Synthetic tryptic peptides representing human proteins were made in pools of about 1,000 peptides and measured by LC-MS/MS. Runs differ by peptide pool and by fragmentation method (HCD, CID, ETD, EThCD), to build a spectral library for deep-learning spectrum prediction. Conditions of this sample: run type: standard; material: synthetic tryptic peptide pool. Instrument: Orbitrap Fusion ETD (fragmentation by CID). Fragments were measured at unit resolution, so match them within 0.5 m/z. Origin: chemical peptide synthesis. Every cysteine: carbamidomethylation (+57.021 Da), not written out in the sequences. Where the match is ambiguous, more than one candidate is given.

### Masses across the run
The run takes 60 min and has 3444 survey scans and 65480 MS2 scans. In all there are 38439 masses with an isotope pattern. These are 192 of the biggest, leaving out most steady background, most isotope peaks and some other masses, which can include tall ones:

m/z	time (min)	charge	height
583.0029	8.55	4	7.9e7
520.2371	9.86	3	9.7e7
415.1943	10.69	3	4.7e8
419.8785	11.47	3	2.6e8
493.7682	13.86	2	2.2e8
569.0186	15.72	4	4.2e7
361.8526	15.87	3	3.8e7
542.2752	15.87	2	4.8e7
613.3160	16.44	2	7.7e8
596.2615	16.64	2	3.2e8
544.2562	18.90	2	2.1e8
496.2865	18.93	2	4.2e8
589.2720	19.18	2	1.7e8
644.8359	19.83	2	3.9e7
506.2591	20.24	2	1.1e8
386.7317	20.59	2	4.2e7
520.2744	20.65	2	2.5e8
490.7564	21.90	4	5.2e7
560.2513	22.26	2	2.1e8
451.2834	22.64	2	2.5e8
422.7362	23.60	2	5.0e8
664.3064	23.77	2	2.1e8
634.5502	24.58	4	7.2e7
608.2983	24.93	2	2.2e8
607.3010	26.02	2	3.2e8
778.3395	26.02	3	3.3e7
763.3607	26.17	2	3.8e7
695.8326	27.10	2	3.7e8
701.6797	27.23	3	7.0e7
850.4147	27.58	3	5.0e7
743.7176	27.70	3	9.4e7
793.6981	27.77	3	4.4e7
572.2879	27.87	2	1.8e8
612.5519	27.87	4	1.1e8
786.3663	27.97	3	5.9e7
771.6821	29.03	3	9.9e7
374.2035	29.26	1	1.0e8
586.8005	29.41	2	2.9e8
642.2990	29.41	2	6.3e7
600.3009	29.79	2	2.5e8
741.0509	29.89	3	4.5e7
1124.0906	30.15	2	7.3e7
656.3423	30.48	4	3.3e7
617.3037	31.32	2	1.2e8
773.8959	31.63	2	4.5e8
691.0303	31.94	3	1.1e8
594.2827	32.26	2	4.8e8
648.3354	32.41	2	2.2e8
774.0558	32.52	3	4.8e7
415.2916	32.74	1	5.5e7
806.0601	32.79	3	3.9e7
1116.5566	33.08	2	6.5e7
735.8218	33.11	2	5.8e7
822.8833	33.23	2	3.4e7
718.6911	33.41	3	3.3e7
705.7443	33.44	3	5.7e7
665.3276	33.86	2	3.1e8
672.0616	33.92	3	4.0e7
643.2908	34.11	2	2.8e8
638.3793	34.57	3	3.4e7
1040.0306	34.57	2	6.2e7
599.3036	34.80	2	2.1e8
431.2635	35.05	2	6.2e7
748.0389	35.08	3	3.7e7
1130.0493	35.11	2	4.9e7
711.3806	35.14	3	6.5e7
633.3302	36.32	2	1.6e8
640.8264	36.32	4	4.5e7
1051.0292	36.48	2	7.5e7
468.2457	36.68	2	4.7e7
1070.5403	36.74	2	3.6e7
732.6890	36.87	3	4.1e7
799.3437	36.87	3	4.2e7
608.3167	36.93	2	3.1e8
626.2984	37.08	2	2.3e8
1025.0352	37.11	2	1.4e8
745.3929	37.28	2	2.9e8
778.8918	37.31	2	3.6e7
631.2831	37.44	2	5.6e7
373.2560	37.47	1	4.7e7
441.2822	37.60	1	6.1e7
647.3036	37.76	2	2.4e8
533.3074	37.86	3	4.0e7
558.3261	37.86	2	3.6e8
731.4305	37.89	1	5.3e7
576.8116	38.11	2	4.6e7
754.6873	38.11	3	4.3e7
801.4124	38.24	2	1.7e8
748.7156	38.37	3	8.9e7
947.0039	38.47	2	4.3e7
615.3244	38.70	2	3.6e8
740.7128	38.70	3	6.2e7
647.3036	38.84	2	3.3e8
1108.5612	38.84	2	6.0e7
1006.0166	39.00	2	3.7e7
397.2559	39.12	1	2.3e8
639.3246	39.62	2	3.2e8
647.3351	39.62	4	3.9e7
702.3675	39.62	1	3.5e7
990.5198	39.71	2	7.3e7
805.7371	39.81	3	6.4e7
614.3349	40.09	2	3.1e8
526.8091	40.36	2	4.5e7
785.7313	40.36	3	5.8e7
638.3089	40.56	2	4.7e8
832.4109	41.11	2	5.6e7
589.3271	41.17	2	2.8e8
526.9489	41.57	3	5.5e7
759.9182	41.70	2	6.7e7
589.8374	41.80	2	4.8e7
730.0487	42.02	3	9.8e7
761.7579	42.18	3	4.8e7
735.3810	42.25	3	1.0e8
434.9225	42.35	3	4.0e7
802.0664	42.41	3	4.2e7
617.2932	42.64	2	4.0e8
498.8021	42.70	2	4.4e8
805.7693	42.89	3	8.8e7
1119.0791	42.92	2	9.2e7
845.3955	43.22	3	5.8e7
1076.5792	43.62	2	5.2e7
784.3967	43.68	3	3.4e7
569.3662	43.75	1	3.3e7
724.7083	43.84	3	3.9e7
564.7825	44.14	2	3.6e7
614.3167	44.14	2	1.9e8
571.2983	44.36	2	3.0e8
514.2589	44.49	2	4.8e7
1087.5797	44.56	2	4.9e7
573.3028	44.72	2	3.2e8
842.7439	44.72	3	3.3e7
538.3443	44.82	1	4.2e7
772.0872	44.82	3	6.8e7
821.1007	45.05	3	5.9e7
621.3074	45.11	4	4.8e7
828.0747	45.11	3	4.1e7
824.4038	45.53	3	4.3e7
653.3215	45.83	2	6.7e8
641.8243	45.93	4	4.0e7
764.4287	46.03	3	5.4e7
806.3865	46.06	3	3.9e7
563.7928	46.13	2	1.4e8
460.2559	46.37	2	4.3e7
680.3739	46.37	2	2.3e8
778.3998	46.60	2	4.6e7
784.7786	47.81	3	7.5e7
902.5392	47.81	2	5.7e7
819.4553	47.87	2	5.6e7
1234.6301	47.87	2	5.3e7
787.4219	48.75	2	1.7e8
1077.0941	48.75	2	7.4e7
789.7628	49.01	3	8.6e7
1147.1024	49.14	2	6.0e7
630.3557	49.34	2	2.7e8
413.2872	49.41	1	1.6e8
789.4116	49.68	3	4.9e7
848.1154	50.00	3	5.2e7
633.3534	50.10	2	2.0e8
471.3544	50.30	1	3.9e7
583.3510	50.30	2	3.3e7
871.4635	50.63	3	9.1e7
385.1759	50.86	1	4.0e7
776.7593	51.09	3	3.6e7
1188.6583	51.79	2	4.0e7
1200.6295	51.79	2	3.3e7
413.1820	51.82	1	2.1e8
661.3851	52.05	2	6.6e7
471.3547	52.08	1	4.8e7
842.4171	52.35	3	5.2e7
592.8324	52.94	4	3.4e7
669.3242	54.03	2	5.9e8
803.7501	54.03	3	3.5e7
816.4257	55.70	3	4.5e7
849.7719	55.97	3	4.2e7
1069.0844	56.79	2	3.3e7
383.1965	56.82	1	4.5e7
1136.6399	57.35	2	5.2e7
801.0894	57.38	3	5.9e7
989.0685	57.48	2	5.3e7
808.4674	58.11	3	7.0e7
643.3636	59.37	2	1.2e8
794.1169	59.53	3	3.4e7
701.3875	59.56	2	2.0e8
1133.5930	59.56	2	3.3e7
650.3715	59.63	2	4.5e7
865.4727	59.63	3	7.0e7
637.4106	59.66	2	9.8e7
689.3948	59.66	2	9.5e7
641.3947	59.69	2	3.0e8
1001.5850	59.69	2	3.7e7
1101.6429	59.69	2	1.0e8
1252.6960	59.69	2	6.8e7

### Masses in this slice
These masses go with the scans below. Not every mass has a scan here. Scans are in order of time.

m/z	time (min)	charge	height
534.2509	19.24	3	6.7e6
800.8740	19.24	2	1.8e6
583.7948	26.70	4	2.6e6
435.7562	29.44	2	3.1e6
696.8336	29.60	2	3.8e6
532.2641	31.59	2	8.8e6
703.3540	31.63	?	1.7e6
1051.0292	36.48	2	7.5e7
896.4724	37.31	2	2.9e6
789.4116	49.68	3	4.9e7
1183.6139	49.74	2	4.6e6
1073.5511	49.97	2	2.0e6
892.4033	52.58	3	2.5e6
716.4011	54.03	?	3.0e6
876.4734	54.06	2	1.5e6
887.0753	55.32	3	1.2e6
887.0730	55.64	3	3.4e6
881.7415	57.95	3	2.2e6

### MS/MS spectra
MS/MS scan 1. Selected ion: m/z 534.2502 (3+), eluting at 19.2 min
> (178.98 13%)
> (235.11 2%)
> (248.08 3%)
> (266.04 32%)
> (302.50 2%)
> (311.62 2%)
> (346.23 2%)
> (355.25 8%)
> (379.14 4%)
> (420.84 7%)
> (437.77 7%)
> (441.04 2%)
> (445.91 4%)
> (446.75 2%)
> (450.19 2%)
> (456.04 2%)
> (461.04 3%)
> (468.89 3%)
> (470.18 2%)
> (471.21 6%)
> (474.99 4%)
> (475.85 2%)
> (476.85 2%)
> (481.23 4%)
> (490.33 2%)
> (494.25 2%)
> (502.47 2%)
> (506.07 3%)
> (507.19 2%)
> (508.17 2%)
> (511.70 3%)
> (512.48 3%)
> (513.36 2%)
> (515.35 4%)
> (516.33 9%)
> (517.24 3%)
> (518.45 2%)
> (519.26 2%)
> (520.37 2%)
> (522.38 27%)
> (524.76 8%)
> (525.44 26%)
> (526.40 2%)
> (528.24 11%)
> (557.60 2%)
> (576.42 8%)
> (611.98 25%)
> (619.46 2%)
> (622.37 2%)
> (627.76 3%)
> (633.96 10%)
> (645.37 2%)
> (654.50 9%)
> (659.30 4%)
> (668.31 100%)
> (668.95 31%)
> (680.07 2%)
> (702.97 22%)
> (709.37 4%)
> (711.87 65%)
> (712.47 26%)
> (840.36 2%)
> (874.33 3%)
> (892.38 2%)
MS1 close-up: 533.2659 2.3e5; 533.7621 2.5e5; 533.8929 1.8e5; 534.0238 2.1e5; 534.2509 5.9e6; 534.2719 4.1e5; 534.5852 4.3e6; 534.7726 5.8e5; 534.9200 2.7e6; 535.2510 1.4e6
Likeliest peptide: RHLSQSPDTEALSC
Match probability: 99%
Annotation: 178.98 [y_1] | 266.04 [y_2] | 355.25 [b_6^2] | 450.19 [y_4] | 511.70 [b_9^2] | 528.24 [precursor-H2O^3] | 576.42 [b_10^2] | 611.98 [b_11^2] | 668.31 [b_12^2] | 702.97 [b_13-H2O^2] | 709.37 [b_6] | 711.87 [b_13^2] | 892.38 [y_8]

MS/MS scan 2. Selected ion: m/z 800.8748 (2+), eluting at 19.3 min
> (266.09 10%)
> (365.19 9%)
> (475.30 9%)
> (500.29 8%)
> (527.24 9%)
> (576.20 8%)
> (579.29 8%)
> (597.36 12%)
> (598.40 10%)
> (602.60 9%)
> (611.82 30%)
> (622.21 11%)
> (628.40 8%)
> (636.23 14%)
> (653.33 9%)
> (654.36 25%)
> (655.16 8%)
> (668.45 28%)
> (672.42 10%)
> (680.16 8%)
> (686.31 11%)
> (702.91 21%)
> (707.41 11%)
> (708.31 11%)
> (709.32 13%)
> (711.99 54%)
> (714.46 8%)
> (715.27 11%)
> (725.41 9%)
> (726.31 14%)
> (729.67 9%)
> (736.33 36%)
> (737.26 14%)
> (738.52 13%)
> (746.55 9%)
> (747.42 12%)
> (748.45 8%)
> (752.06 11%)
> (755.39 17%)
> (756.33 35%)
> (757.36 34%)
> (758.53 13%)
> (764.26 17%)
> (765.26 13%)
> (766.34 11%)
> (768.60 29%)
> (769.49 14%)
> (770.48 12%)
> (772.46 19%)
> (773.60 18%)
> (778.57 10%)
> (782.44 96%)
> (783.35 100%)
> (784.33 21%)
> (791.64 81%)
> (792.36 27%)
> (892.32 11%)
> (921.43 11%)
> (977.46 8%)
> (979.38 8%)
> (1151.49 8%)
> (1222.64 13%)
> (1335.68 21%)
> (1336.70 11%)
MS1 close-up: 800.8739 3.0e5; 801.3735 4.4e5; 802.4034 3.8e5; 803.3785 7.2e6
The same neutral mass as scan 1, in a different charge state and at about the same time. The peaks in common include scan 1's b_6, b_10^2, b_11^2, b_13^2 and y_8.
Likeliest peptide: RHLSQSPDTEALSC
Match probability: 99%
Annotation: 266.09 [y_2 or a_2] | 576.20 [b_10^2] | 579.29 [y_5] | 611.82 [b_11^2] | 622.21 [b_5] | 680.16 [y_6] | 709.32 [b_6] | 711.99 [b_13^2] | 791.64 [precursor-H2O^2] | 892.32 [y_8] | 921.43 [b_8] | 979.38 [y_9] | 1151.49 [b_10] | 1222.64 [b_11] | 1335.68 [b_12] | 1336.70 [b_12 M+1]

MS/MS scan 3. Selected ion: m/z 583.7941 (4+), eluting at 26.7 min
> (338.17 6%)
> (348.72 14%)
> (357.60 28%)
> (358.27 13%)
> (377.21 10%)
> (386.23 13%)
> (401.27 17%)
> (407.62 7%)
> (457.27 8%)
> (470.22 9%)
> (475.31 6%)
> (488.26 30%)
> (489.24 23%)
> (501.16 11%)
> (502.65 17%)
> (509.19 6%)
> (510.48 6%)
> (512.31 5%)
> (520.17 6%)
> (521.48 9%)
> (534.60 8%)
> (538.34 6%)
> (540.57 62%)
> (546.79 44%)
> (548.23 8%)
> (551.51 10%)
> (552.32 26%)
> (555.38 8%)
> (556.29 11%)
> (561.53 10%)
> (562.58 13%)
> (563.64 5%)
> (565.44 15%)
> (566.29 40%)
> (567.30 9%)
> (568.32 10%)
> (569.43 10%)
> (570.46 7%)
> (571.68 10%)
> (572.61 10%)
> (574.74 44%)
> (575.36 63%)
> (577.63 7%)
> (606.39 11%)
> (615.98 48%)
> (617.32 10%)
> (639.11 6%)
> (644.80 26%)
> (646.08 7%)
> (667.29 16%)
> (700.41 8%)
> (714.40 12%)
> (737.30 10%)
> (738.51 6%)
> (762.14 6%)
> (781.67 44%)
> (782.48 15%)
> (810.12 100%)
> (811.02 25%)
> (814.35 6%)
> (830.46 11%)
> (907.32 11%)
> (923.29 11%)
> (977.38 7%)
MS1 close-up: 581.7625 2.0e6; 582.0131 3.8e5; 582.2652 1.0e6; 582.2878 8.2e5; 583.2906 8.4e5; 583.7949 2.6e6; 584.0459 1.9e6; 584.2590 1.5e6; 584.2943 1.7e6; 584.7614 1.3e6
Likeliest peptide: YDVHHLHRGLLGYGPESPER
Match probability: 90%
Annotation: 386.23 [y_7^2] | 401.27 [y_3] | 470.22 [y_4-H2O] | 488.26 [y_4] | 540.57 [b_14^3] | 615.98 [b_16^3] | 617.32 [y_5] | 714.40 [y_6] | 781.67 [b_13^2] | 810.12 [b_14^2] | 923.29 [b_16^2]

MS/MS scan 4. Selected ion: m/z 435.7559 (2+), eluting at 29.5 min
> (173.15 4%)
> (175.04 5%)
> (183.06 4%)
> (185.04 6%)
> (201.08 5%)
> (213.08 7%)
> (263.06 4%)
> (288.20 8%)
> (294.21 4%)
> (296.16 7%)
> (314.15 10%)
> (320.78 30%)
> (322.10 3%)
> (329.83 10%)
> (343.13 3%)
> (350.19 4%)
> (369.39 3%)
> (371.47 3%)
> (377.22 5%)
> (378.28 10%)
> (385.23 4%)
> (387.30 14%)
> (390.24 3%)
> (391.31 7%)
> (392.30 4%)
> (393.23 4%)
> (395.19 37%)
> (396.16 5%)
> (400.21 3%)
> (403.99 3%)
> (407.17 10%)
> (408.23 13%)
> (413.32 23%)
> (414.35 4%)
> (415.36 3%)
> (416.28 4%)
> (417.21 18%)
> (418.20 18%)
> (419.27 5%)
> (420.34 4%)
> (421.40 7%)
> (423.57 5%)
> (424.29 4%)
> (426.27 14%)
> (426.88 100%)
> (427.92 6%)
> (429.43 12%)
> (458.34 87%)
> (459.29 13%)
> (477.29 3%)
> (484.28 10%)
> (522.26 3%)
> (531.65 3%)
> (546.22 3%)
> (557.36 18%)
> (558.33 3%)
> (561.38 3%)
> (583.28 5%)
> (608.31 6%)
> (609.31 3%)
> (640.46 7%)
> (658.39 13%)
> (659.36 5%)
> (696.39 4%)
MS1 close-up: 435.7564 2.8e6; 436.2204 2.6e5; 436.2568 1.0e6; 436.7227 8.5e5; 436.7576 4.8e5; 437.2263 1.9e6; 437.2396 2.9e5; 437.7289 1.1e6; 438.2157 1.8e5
Likeliest peptide: DPTVAVLR
Match probability: 99%
Annotation: 175.04 [y_1] | 185.04 [a_2] | 213.08 [b_2] | 288.20 [y_2] | 296.16 [b_3-H2O] | 314.15 [b_3] | 320.78 [y_6-H2O^2] | 329.83 [y_6^2] | 378.28 [y_7^2] | 387.30 [y_3] | 395.19 [b_4-H2O] | 396.16 [b_4-H2O M+1] | 413.32 [b_4] | 414.35 [b_4 M+1] | 426.88 [precursor-H2O^2] | 458.34 [y_4] | 459.29 [y_4 M+1] | 484.28 [b_5] | 557.36 [y_5] | 558.33 [y_5 M+1] | 583.28 [b_6] | 640.46 [y_6-H2O] | 658.39 [y_6] | 659.36 [y_6 M+1] | 696.39 [b_7]

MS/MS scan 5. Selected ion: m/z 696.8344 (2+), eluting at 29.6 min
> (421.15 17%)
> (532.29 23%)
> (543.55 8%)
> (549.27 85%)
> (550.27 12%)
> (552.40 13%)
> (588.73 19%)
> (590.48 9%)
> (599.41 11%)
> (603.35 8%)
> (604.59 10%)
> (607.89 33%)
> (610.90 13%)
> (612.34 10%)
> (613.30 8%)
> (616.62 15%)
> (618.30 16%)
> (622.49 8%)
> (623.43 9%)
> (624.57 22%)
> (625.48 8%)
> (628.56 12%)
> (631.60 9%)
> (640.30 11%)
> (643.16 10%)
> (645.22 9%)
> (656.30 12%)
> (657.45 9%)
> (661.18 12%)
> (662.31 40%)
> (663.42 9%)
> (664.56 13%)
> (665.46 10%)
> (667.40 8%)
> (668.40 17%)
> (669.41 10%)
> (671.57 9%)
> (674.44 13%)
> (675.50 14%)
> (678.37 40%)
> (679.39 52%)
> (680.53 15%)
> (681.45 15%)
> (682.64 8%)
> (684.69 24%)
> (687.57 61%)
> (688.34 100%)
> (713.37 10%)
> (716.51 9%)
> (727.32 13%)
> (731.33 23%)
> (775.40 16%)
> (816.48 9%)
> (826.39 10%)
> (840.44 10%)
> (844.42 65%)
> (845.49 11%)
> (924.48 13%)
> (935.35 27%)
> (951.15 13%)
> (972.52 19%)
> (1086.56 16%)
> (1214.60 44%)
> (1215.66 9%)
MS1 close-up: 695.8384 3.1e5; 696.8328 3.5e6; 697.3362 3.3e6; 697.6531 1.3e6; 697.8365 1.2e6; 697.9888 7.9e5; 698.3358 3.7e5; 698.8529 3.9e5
Likeliest peptide: SEIQCIIKNQC
Match probability: 99%
Annotation: 421.15 [y_3] | 532.29 [y_8^2 or y_4-NH3] | 549.27 [y_4] | 550.27 [y_4 M+1] | 607.89 [b_10^2] | 618.30 [b_5] | 662.31 [y_5] | 663.42 [y_5 M+1] | 687.57 [precursor-H2O^2] | 713.37 [b_6-H2O] | 731.33 [b_6] | 775.40 [y_6] | 826.39 [b_7-H2O] | 844.42 [b_7] | 845.49 [b_7 M+1] | 935.35 [y_7] | 972.52 [b_8] | 1086.56 [b_9] | 1214.60 [b_10] | 1215.66 [b_10 M+1]

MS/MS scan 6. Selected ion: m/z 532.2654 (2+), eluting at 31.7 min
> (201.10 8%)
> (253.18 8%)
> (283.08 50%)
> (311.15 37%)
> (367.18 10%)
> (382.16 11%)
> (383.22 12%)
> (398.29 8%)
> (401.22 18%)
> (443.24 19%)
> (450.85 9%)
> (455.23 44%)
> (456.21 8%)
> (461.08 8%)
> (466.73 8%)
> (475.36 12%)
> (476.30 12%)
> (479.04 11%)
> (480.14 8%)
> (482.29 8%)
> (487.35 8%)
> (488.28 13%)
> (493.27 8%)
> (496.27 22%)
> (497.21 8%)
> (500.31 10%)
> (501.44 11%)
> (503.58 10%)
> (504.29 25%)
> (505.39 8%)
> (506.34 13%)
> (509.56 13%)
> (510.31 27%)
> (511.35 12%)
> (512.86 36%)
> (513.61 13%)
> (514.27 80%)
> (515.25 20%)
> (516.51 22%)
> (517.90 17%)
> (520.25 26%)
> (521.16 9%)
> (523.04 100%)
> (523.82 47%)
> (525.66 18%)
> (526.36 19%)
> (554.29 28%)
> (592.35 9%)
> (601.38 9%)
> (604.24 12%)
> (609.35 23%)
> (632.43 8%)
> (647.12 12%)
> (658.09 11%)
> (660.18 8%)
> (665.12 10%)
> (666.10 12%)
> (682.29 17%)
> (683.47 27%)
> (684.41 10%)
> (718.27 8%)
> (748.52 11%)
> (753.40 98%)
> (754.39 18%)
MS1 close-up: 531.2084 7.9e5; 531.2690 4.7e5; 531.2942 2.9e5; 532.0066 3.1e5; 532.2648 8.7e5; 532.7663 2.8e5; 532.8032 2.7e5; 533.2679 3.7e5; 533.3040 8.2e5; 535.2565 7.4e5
Likeliest peptide: YFAQVGLEH
Match probability: 99%
Annotation: 283.08 [a_2] | 311.15 [b_2] | 382.16 [b_3] | 398.29 [y_3] | 450.85 [y_8^2] | 455.23 [y_4] | 456.21 [y_4 M+1] | 482.29 [a_4] | 510.31 [b_4] | 511.35 [b_4 M+1] | 523.04 [precursor-H2O^2] | 554.29 [y_5] | 609.35 [b_5] | 682.29 [y_6] | 753.40 [y_7] | 754.39 [y_7 M+1]

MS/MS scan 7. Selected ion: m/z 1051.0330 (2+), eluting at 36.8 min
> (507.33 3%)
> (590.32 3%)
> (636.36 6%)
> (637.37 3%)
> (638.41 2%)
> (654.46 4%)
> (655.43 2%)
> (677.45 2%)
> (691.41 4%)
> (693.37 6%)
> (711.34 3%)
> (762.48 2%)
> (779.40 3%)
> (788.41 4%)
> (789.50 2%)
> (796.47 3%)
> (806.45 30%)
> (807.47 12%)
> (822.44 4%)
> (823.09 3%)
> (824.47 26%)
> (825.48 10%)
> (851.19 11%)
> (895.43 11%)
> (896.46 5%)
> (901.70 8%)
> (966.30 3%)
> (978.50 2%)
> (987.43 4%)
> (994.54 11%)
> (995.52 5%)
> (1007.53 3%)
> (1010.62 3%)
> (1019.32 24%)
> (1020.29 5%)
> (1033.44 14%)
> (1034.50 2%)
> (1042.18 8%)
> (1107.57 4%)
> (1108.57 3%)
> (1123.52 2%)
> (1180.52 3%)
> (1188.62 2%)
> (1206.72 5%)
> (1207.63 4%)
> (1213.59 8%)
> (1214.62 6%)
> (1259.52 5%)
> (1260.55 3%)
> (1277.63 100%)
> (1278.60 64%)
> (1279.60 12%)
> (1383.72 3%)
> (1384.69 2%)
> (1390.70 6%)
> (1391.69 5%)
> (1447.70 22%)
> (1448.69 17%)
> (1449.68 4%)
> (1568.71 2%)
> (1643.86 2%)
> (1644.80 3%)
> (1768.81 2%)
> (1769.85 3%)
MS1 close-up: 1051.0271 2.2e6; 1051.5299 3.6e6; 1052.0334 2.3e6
Likeliest peptide: IGETGPVGLPGEVGM(ox)TGSIGEK
Match probability: 99%
Annotation: 590.32 [y_6] | 636.36 [b_7-H2O] | 654.46 [b_7] | 655.43 [b_7 M+1] | 691.41 [y_7] | 693.37 [b_8-H2O] | 711.34 [b_8] | 796.47 [a_9] | 806.45 [b_9-H2O] | 807.47 [b_9-H2O M+1] | 822.44 [y_17^2] | 824.47 [b_9] | 825.48 [b_9 M+1] | 851.19 [y_18^2] | 895.43 [y_9] | 896.46 [y_9 M+1] | 901.70 [y_19^2] | 978.50 [b_11] | 994.54 [y_10] | 995.52 [y_10 M+1] | 1042.18 [precursor-H2O^2] | 1107.57 [b_12] | 1108.57 [b_12 M+1] | 1123.52 [y_11] | 1180.52 [y_12] | 1188.62 [b_13-H2O] | 1206.72 [b_13] | 1207.63 [b_13 M+1] | 1259.52 [y_13-H2O] | 1277.63 [y_13] | 1278.60 [y_13 M+1] | 1390.70 [y_14] | 1391.69 [y_14 M+1] | 1447.70 [y_15] | 1448.69 [y_15 M+1] | 1568.71 [b_17] | 1643.86 [y_17] | 1768.81 [b_19] | 1769.85 [b_19 M+1]

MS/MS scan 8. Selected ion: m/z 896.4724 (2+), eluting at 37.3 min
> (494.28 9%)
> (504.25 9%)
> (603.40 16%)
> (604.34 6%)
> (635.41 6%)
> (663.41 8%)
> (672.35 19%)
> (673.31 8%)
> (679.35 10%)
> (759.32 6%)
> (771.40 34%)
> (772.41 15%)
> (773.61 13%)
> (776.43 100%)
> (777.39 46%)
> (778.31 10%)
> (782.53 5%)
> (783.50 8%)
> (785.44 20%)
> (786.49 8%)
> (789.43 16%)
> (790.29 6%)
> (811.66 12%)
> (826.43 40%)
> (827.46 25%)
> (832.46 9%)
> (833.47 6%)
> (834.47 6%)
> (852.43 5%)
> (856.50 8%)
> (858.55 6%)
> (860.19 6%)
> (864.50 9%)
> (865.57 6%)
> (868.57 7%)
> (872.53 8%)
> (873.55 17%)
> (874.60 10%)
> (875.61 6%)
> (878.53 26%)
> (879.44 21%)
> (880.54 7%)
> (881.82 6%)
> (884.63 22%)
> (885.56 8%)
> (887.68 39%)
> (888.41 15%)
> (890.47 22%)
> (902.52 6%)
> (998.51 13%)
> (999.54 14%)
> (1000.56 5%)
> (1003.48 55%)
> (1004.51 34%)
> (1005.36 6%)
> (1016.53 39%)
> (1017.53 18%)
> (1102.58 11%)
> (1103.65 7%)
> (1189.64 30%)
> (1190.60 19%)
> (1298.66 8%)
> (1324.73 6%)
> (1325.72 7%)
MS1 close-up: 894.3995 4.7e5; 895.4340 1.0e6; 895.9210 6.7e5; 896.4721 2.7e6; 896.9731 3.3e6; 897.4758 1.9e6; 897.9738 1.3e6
Likeliest peptide: VFQEVSVLNPGQSM(ox)IK
Match probability: 99%
Annotation: 494.28 [y_4] | 504.25 [b_4] | 603.40 [b_5] | 672.35 [b_6-H2O] | 679.35 [y_6] | 759.32 [y_7-NH3] | 771.40 [b_7-H2O] | 776.43 [y_7] | 777.39 [y_7 M+1] | 789.43 [b_7] | 790.29 [b_7 M+1] | 887.68 [precursor-H2O^2] | 890.47 [y_8] | 902.52 [b_8] | 998.51 [b_9-H2O] | 999.54 [b_9-NH3] | 1000.56 [b_9-NH3 M+1] | 1003.48 [y_9] | 1004.51 [y_9 M+1] | 1016.53 [b_9] | 1017.53 [b_9 M+1] | 1102.58 [y_10] | 1103.65 [y_10 M+1] | 1189.64 [y_11] | 1190.60 [y_11 M+1] | 1298.66 [b_12]

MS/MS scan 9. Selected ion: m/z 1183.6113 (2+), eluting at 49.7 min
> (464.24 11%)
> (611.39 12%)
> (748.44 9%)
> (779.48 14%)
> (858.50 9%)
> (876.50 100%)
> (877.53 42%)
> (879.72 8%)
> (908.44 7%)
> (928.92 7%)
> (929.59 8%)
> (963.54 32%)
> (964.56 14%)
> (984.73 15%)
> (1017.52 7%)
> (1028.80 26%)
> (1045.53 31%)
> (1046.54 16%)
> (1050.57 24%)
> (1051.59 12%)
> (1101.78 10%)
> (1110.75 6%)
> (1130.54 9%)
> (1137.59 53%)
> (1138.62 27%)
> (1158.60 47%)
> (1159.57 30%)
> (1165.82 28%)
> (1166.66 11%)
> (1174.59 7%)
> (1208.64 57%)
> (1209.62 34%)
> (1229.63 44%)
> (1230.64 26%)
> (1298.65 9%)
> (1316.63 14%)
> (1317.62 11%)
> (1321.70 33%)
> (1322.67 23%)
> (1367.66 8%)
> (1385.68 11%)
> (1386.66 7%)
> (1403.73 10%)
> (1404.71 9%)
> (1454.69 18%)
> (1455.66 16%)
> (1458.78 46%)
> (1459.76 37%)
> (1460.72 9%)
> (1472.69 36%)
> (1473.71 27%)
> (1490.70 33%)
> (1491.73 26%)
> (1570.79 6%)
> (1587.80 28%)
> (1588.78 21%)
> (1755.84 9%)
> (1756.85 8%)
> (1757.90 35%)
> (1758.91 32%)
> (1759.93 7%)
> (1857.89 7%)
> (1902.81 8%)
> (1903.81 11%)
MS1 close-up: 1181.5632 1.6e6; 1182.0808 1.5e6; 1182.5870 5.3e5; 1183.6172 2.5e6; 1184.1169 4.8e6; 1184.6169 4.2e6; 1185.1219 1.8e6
Likeliest peptide: YFAQVGLEHLASSSPPAFGFLK
Match probability: 99%
Annotation: 464.24 [y_4] | 611.39 [y_5] | 779.48 [y_7 or b_7] | 858.50 [y_8-H2O] | 876.50 [y_8] | 877.53 [y_8 M+1] | 879.72 [y_17^2] | 908.44 [b_8] | 928.92 [y_18^2] | 963.54 [y_9] | 964.56 [y_9 M+1] | 1017.52 [a_9] | 1028.80 [y_20^2] | 1045.53 [b_9] | 1046.54 [b_9 M+1] | 1050.57 [y_10] | 1051.59 [y_10 M+1] | 1110.75 [b_21^2] | 1130.54 [a_10] | 1137.59 [y_11] | 1138.62 [y_11 M+1] | 1158.60 [b_10] | 1159.57 [b_10 M+1] | 1174.59 [precursor-H2O^2] | 1208.64 [y_12] | 1209.62 [y_12 M+1] | 1229.63 [b_11] | 1230.64 [b_11 M+1] | 1298.65 [b_12-H2O] | 1316.63 [b_12] | 1317.62 [b_12 M+1] | 1321.70 [y_13] | 1322.67 [y_13 M+1] | 1385.68 [b_13-H2O] | 1403.73 [b_13] | 1404.71 [b_13 M+1] | 1458.78 [y_14] | 1459.76 [y_14 M+1] | 1472.69 [b_14-H2O] | 1490.70 [b_14] | 1491.73 [b_14 M+1] | 1587.80 [y_15 or b_15] | 1755.84 [b_17] | 1756.85 [b_17 M+1] | 1757.90 [y_17] | 1758.91 [y_17 M+1] | 1902.81 [b_18] | 1903.81 [b_18 M+1]

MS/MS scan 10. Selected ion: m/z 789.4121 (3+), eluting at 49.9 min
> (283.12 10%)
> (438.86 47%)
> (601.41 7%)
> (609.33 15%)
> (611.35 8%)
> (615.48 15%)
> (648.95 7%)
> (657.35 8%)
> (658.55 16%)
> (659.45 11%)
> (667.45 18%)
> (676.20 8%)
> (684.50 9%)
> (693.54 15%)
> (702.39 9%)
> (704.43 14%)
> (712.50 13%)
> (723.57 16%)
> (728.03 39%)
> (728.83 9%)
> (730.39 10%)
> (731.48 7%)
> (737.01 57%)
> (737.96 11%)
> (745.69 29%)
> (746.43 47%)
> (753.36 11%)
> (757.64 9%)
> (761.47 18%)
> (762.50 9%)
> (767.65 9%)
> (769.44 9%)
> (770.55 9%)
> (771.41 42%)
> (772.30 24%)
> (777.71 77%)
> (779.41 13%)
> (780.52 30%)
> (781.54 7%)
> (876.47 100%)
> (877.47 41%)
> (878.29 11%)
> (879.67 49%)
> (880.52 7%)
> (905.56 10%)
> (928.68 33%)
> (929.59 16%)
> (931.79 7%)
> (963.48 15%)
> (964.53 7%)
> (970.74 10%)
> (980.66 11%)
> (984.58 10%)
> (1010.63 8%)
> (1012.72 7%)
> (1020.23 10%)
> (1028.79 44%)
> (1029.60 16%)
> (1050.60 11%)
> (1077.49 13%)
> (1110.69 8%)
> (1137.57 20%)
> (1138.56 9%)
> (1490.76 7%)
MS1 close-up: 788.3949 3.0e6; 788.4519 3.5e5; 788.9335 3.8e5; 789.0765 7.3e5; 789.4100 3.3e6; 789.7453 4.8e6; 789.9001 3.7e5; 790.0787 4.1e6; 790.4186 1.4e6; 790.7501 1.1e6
Same neutral mass as scan 9, at another charge and at about the same time. The peaks in common include that scan's y_5, y_8, y_9, y_10, y_11, y_17^2, y_18^2 and y_20^2.
Likeliest peptide: YFAQVGLEHLASSSPPAFGFLK
Match probability: 99%
Annotation: 283.12 [a_2] | 438.86 [y_8^2] | 609.33 [b_5] | 611.35 [y_5] | 615.48 [b_11^2] | 693.54 [b_13-H2O^2] | 702.39 [b_13^2] | 730.39 [y_14^2] | 737.01 [b_14-H2O^2] | 745.69 [b_14^2] | 761.47 [b_7-H2O or y_7-H2O] | 779.41 [y_7 or b_7] | 876.47 [y_8] | 877.47 [y_8 M+1] | 879.67 [y_17^2] | 928.68 [y_18^2] | 963.48 [y_9] | 964.53 [y_9 M+1] | 980.66 [b_19^2] | 1028.79 [y_20^2] | 1050.60 [y_10] | 1110.69 [b_21^2] | 1137.57 [y_11] | 1138.56 [y_11 M+1] | 1490.76 [b_14]

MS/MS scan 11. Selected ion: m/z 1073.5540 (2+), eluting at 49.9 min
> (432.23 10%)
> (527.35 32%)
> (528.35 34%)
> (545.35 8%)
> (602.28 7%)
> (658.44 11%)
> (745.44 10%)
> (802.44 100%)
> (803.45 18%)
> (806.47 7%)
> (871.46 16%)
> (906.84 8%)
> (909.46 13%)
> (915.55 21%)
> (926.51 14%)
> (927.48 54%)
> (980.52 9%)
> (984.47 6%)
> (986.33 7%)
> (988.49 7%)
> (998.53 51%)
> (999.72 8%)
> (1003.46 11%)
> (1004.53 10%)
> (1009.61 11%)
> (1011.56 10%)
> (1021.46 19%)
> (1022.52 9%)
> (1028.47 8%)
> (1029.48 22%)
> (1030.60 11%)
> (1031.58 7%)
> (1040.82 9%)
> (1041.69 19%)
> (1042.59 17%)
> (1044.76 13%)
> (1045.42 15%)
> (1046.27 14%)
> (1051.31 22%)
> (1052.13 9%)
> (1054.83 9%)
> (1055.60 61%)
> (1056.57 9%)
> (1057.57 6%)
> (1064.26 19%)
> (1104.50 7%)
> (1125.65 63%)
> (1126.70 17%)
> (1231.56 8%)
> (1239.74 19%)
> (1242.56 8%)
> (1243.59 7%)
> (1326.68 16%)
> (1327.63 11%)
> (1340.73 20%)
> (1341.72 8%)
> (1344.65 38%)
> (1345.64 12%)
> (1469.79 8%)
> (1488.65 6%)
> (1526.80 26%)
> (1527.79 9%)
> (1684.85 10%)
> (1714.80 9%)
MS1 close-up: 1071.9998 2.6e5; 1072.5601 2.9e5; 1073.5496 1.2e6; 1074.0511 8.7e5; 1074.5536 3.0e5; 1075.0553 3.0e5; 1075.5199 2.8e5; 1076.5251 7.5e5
Likeliest peptide: FWQSAGETNPLIGSLIQER
Match probability: 99%
Annotation: 432.23 [y_3] | 527.35 [y_4-H2O] | 528.35 [y_4-NH3] | 545.35 [y_4] | 602.28 [b_5-H2O] | 658.44 [y_5] | 745.44 [y_6] | 802.44 [y_7] | 803.45 [y_7 M+1] | 806.47 [b_7] | 906.84 [y_17^2] | 915.55 [y_8] | 1003.46 [b_9-H2O] | 1011.56 [y_9-NH3] | 1021.46 [b_9] | 1022.52 [b_9 M+1] | 1028.47 [y_9] | 1125.65 [y_10] | 1126.70 [y_10 M+1] | 1231.56 [b_11] | 1239.74 [y_11] | 1326.68 [b_12-H2O] | 1340.73 [y_12] | 1341.72 [y_12 M+1] | 1344.65 [b_12] | 1345.64 [b_12 M+1] | 1469.79 [y_13] | 1488.65 [b_14] | 1526.80 [y_14] | 1527.79 [y_14 M+1] | 1684.85 [y_16] | 1714.80 [b_16]

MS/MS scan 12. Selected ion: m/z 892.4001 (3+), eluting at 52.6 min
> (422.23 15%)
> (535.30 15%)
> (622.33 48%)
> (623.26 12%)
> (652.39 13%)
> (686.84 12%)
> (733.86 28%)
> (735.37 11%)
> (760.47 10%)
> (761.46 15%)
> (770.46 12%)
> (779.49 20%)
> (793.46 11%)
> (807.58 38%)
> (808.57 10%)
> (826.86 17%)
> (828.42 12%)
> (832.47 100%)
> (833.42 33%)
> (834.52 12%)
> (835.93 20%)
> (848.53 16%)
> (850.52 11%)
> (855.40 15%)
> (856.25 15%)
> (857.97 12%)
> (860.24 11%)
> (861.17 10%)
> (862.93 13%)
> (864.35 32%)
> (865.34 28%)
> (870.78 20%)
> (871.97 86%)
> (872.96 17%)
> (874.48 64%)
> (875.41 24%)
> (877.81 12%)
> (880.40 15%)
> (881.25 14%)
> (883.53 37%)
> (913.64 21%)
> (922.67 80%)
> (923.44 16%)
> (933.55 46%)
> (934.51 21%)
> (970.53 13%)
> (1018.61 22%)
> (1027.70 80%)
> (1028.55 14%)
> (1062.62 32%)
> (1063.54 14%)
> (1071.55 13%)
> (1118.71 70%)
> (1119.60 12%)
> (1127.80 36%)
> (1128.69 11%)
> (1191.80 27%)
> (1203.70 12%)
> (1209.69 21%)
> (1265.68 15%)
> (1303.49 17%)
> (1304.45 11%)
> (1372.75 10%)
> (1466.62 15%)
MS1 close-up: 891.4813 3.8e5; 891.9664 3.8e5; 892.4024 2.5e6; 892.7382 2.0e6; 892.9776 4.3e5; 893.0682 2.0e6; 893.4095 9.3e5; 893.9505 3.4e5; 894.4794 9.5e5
Likeliest peptide: NHPDFMIDWM(ox)YFETPLSIQM(ox)K
Match probability: 85%
Close rivals: other (15%)
Annotation: 422.23 [y_3] | 535.30 [y_4] | 622.33 [y_5] | 623.26 [y_5 M+1] | 652.39 [b_10^2] | 686.84 [y_11^2] | 733.86 [b_11^2] | 735.37 [y_6] | 760.47 [y_12^2] | 807.58 [b_12^2] | 832.47 [y_7] | 833.42 [y_7 M+1] | 855.40 [b_7] | 862.93 [b_13-H2O^2] | 871.97 [b_13^2] | 913.64 [b_14-H2O^2] | 922.67 [b_14^2] | 933.55 [y_8] | 934.51 [y_8 M+1] | 970.53 [b_8] | 1018.61 [b_16-H2O^2] | 1027.70 [b_16^2] | 1062.62 [y_9] | 1063.54 [y_9 M+1] | 1118.71 [b_18-H2O^2] | 1127.80 [b_18^2] | 1191.80 [b_19^2] | 1203.70 [y_19-H2O^2] | 1209.69 [y_10] | 1303.49 [b_10] | 1304.45 [b_10 M+1] | 1372.75 [y_11] | 1466.62 [b_11]

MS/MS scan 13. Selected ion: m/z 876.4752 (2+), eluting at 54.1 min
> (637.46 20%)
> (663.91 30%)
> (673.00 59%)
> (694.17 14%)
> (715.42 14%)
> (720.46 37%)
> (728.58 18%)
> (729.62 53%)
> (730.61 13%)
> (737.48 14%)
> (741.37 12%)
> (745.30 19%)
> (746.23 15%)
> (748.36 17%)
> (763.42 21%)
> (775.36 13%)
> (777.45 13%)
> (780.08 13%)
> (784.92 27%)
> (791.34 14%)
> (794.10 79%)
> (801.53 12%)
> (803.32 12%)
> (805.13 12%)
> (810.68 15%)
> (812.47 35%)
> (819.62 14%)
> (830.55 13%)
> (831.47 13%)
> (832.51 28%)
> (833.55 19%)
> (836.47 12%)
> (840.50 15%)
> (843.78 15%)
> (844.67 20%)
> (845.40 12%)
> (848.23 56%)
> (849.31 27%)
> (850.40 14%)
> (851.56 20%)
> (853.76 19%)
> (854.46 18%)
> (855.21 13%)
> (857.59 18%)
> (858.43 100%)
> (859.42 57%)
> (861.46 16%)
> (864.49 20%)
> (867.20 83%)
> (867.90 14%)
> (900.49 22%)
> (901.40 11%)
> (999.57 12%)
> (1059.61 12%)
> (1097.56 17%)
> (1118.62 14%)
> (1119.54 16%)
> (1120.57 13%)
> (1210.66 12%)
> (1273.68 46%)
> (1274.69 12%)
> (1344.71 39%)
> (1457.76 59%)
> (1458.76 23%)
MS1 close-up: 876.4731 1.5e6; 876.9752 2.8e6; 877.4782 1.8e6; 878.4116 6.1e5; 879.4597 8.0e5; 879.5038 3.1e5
Likeliest peptide: AGAQTLLTFRDVAIEF
Match probability: 90%
Annotation: 637.46 [b_7-H2O or b_12^2] | 673.00 [b_13^2] | 729.62 [b_14^2] | 794.10 [b_15^2] | 812.47 [y_14^2] | 867.20 [precursor-H2O^2] | 1059.61 [b_10] | 1097.56 [y_9] | 1210.66 [y_10] | 1273.68 [b_12] | 1274.69 [b_12 M+1] | 1344.71 [b_13] | 1457.76 [b_14] | 1458.76 [b_14 M+1]

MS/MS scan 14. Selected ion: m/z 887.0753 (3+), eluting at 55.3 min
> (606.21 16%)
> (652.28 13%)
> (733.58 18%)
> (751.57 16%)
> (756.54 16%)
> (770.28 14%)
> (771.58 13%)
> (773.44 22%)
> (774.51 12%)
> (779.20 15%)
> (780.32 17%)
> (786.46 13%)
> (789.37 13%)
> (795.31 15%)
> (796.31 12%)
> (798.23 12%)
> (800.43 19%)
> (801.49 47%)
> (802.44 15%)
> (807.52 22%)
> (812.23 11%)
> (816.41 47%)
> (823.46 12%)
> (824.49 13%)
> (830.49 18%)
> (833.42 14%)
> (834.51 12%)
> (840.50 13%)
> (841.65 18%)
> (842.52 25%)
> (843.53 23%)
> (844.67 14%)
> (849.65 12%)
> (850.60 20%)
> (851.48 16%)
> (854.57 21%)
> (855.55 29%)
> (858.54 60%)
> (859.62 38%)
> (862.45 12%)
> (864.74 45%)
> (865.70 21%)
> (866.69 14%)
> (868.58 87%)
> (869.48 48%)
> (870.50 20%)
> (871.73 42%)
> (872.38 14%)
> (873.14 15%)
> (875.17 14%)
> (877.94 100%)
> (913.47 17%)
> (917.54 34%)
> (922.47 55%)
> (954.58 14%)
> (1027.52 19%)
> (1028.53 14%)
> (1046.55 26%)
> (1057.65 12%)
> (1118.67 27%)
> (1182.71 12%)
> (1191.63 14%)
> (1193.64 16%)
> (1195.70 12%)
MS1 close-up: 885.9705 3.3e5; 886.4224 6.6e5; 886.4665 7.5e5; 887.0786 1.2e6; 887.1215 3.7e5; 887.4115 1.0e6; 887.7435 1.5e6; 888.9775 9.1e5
Relative to scan 12, this peptide measures about 15.97 Da lighter. Shared peaks include scan 12's b_10^2, b_12^2, b_13^2, b_14^2, b_16^2 and b_19^2. Shifted by that mass: that scan's y_5 to 606.21, y_7 to 816.41, y_8 to 917.54, y_9 to 1046.55, y_10 to 1193.64.
Likeliest peptide: NHPDFMIDWM(ox)YFETPLSIQMK
Match probability: 80%
Close rivals: NHPDFM(ox)IDWMYFETPLSIQMK (10%)
Annotation (best match): 606.21 [y_5] | 652.28 [b_10^2] | 807.52 [b_12^2] | 816.41 [y_7] | 871.73 [b_13^2] | 917.54 [y_8] | 922.47 [b_14^2] | 1027.52 [b_16^2] | 1046.55 [y_9] | 1191.63 [b_19^2] | 1193.64 [y_10]

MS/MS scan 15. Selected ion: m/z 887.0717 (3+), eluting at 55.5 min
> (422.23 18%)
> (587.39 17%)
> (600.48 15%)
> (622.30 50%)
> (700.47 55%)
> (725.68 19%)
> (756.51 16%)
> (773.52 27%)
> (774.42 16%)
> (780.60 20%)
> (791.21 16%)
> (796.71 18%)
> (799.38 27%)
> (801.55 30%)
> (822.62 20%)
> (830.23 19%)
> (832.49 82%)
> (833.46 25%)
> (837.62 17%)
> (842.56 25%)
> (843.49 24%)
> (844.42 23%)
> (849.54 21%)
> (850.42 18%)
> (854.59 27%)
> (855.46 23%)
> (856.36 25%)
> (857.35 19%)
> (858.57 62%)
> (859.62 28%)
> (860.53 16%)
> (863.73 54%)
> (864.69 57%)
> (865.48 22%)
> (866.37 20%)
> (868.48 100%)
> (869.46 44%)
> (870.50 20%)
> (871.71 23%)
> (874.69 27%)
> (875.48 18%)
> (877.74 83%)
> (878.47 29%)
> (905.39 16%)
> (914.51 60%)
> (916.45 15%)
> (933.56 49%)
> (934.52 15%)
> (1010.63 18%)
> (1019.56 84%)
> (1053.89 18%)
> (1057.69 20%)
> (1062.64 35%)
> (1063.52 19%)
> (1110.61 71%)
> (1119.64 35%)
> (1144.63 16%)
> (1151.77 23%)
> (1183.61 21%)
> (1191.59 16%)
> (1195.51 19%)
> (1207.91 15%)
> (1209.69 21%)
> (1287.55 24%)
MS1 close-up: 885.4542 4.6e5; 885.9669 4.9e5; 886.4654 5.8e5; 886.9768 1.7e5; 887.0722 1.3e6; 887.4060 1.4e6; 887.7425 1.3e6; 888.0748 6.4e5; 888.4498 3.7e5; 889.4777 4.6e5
Relative to scan 12, this peptide measures about 15.99 Da lighter. Shared peaks include that scan's y_3, y_5, y_7, y_8, y_9 and y_10. Moved by the same mass, divided by the ion's charge: that scan's b_10 to 1287.55, b_12^2 to 799.38, b_13^2 to 863.73, b_14^2 to 914.51, b_16^2 to 1019.56.
Likeliest peptide: NHPDFMIDWMYFETPLSIQM(ox)K
Match probability: 90%
Annotation: 422.23 [y_3] | 622.30 [y_5] | 799.38 [b_12^2] | 832.49 [y_7] | 833.46 [y_7 M+1] | 863.73 [b_13^2] | 914.51 [b_14^2] | 933.56 [y_8] | 934.52 [y_8 M+1] | 1010.63 [b_16-H2O^2] | 1019.56 [b_16^2] | 1062.64 [y_9] | 1063.52 [y_9 M+1] | 1110.61 [b_18-H2O^2] | 1119.64 [b_18^2] | 1183.61 [b_19^2] | 1209.69 [y_10] | 1287.55 [b_10]

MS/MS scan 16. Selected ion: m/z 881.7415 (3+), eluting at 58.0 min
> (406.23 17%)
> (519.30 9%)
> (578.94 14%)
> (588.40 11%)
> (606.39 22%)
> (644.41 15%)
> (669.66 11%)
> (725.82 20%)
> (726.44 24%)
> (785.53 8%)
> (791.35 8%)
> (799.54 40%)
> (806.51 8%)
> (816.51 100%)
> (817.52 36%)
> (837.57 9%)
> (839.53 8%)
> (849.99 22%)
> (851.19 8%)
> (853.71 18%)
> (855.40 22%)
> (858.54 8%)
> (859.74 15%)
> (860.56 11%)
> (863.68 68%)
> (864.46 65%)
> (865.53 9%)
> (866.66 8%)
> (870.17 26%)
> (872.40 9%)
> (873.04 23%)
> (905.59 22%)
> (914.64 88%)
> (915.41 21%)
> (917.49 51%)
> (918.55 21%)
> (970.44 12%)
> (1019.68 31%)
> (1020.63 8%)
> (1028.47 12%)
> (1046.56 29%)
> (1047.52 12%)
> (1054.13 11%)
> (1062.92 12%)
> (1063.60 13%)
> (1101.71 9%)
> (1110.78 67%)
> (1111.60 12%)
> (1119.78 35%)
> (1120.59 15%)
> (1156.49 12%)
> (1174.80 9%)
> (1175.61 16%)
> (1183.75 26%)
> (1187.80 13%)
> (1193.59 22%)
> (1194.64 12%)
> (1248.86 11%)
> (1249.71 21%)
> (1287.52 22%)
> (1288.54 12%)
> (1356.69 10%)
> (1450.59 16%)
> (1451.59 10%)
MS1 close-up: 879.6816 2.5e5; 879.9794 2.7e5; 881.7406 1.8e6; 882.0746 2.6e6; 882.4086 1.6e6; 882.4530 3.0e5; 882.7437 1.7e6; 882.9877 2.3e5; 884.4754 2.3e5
Against scan 15, the neutral mass is about 15.99 Da lighter. The peaks in common include that scan's b_10, b_12^2, b_13^2, b_14^2, b_16^2, b_18^2 and b_19^2. Shifted by that mass: that scan's y_3 to 406.23, y_5 to 606.39, y_7 to 816.51, y_8 to 917.49, y_9 to 1046.56.
Likeliest peptide: NHPDFMIDWMYFETPLSIQMK
Match probability: 99%
Annotation: 406.23 [y_3] | 519.30 [y_4] | 578.94 [b_9^2] | 588.40 [y_10-H2O^2 or y_5-H2O] | 606.39 [y_5] | 644.41 [b_10^2] | 725.82 [b_11^2] | 799.54 [b_12^2] | 816.51 [y_7] | 817.52 [y_7 M+1] | 837.57 [y_13^2] | 855.40 [b_7] | 863.68 [b_13^2] | 905.59 [b_14-H2O^2] | 914.64 [b_14^2] | 917.49 [y_8] | 918.55 [y_8 M+1] | 970.44 [b_8] | 1019.68 [b_16^2] | 1046.56 [y_9] | 1047.52 [y_9 M+1] | 1054.13 [b_17-H2O^2] | 1062.92 [b_17^2] | 1110.78 [b_18-H2O^2] | 1119.78 [b_18^2] | 1156.49 [b_9] | 1183.75 [b_19^2] | 1193.59 [y_10] | 1194.64 [y_10 M+1] | 1287.52 [b_10] | 1288.54 [b_10 M+1] | 1356.69 [y_11] | 1450.59 [b_11] | 1451.59 [b_11 M+1]

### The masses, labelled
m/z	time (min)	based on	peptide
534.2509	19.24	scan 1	RHLSQSPDTEALSC
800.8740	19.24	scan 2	RHLSQSPDTEALSC
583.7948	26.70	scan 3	YDVHHLHRGLLGYGPESPER
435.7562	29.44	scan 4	DPTVAVLR
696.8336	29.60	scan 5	SEIQCIIKNQC
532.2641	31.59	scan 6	YFAQVGLEH
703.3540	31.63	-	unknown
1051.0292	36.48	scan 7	IGETGPVGLPGEVGM(ox)TGSIGEK
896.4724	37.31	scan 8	VFQEVSVLNPGQSM(ox)IK
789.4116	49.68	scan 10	YFAQVGLEHLASSSPPAFGFLK
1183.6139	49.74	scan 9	YFAQVGLEHLASSSPPAFGFLK
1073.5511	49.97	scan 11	FWQSAGETNPLIGSLIQER
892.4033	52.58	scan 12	NHPDFMIDWM(ox)YFETPLSIQM(ox)K
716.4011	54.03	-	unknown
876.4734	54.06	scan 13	AGAQTLLTFRDVAIEF
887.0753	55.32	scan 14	NHPDFMIDWM(ox)YFETPLSIQMK (site uncertain)
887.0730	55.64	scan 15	NHPDFMIDWMYFETPLSIQM(ox)K
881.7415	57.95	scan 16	NHPDFMIDWMYFETPLSIQMK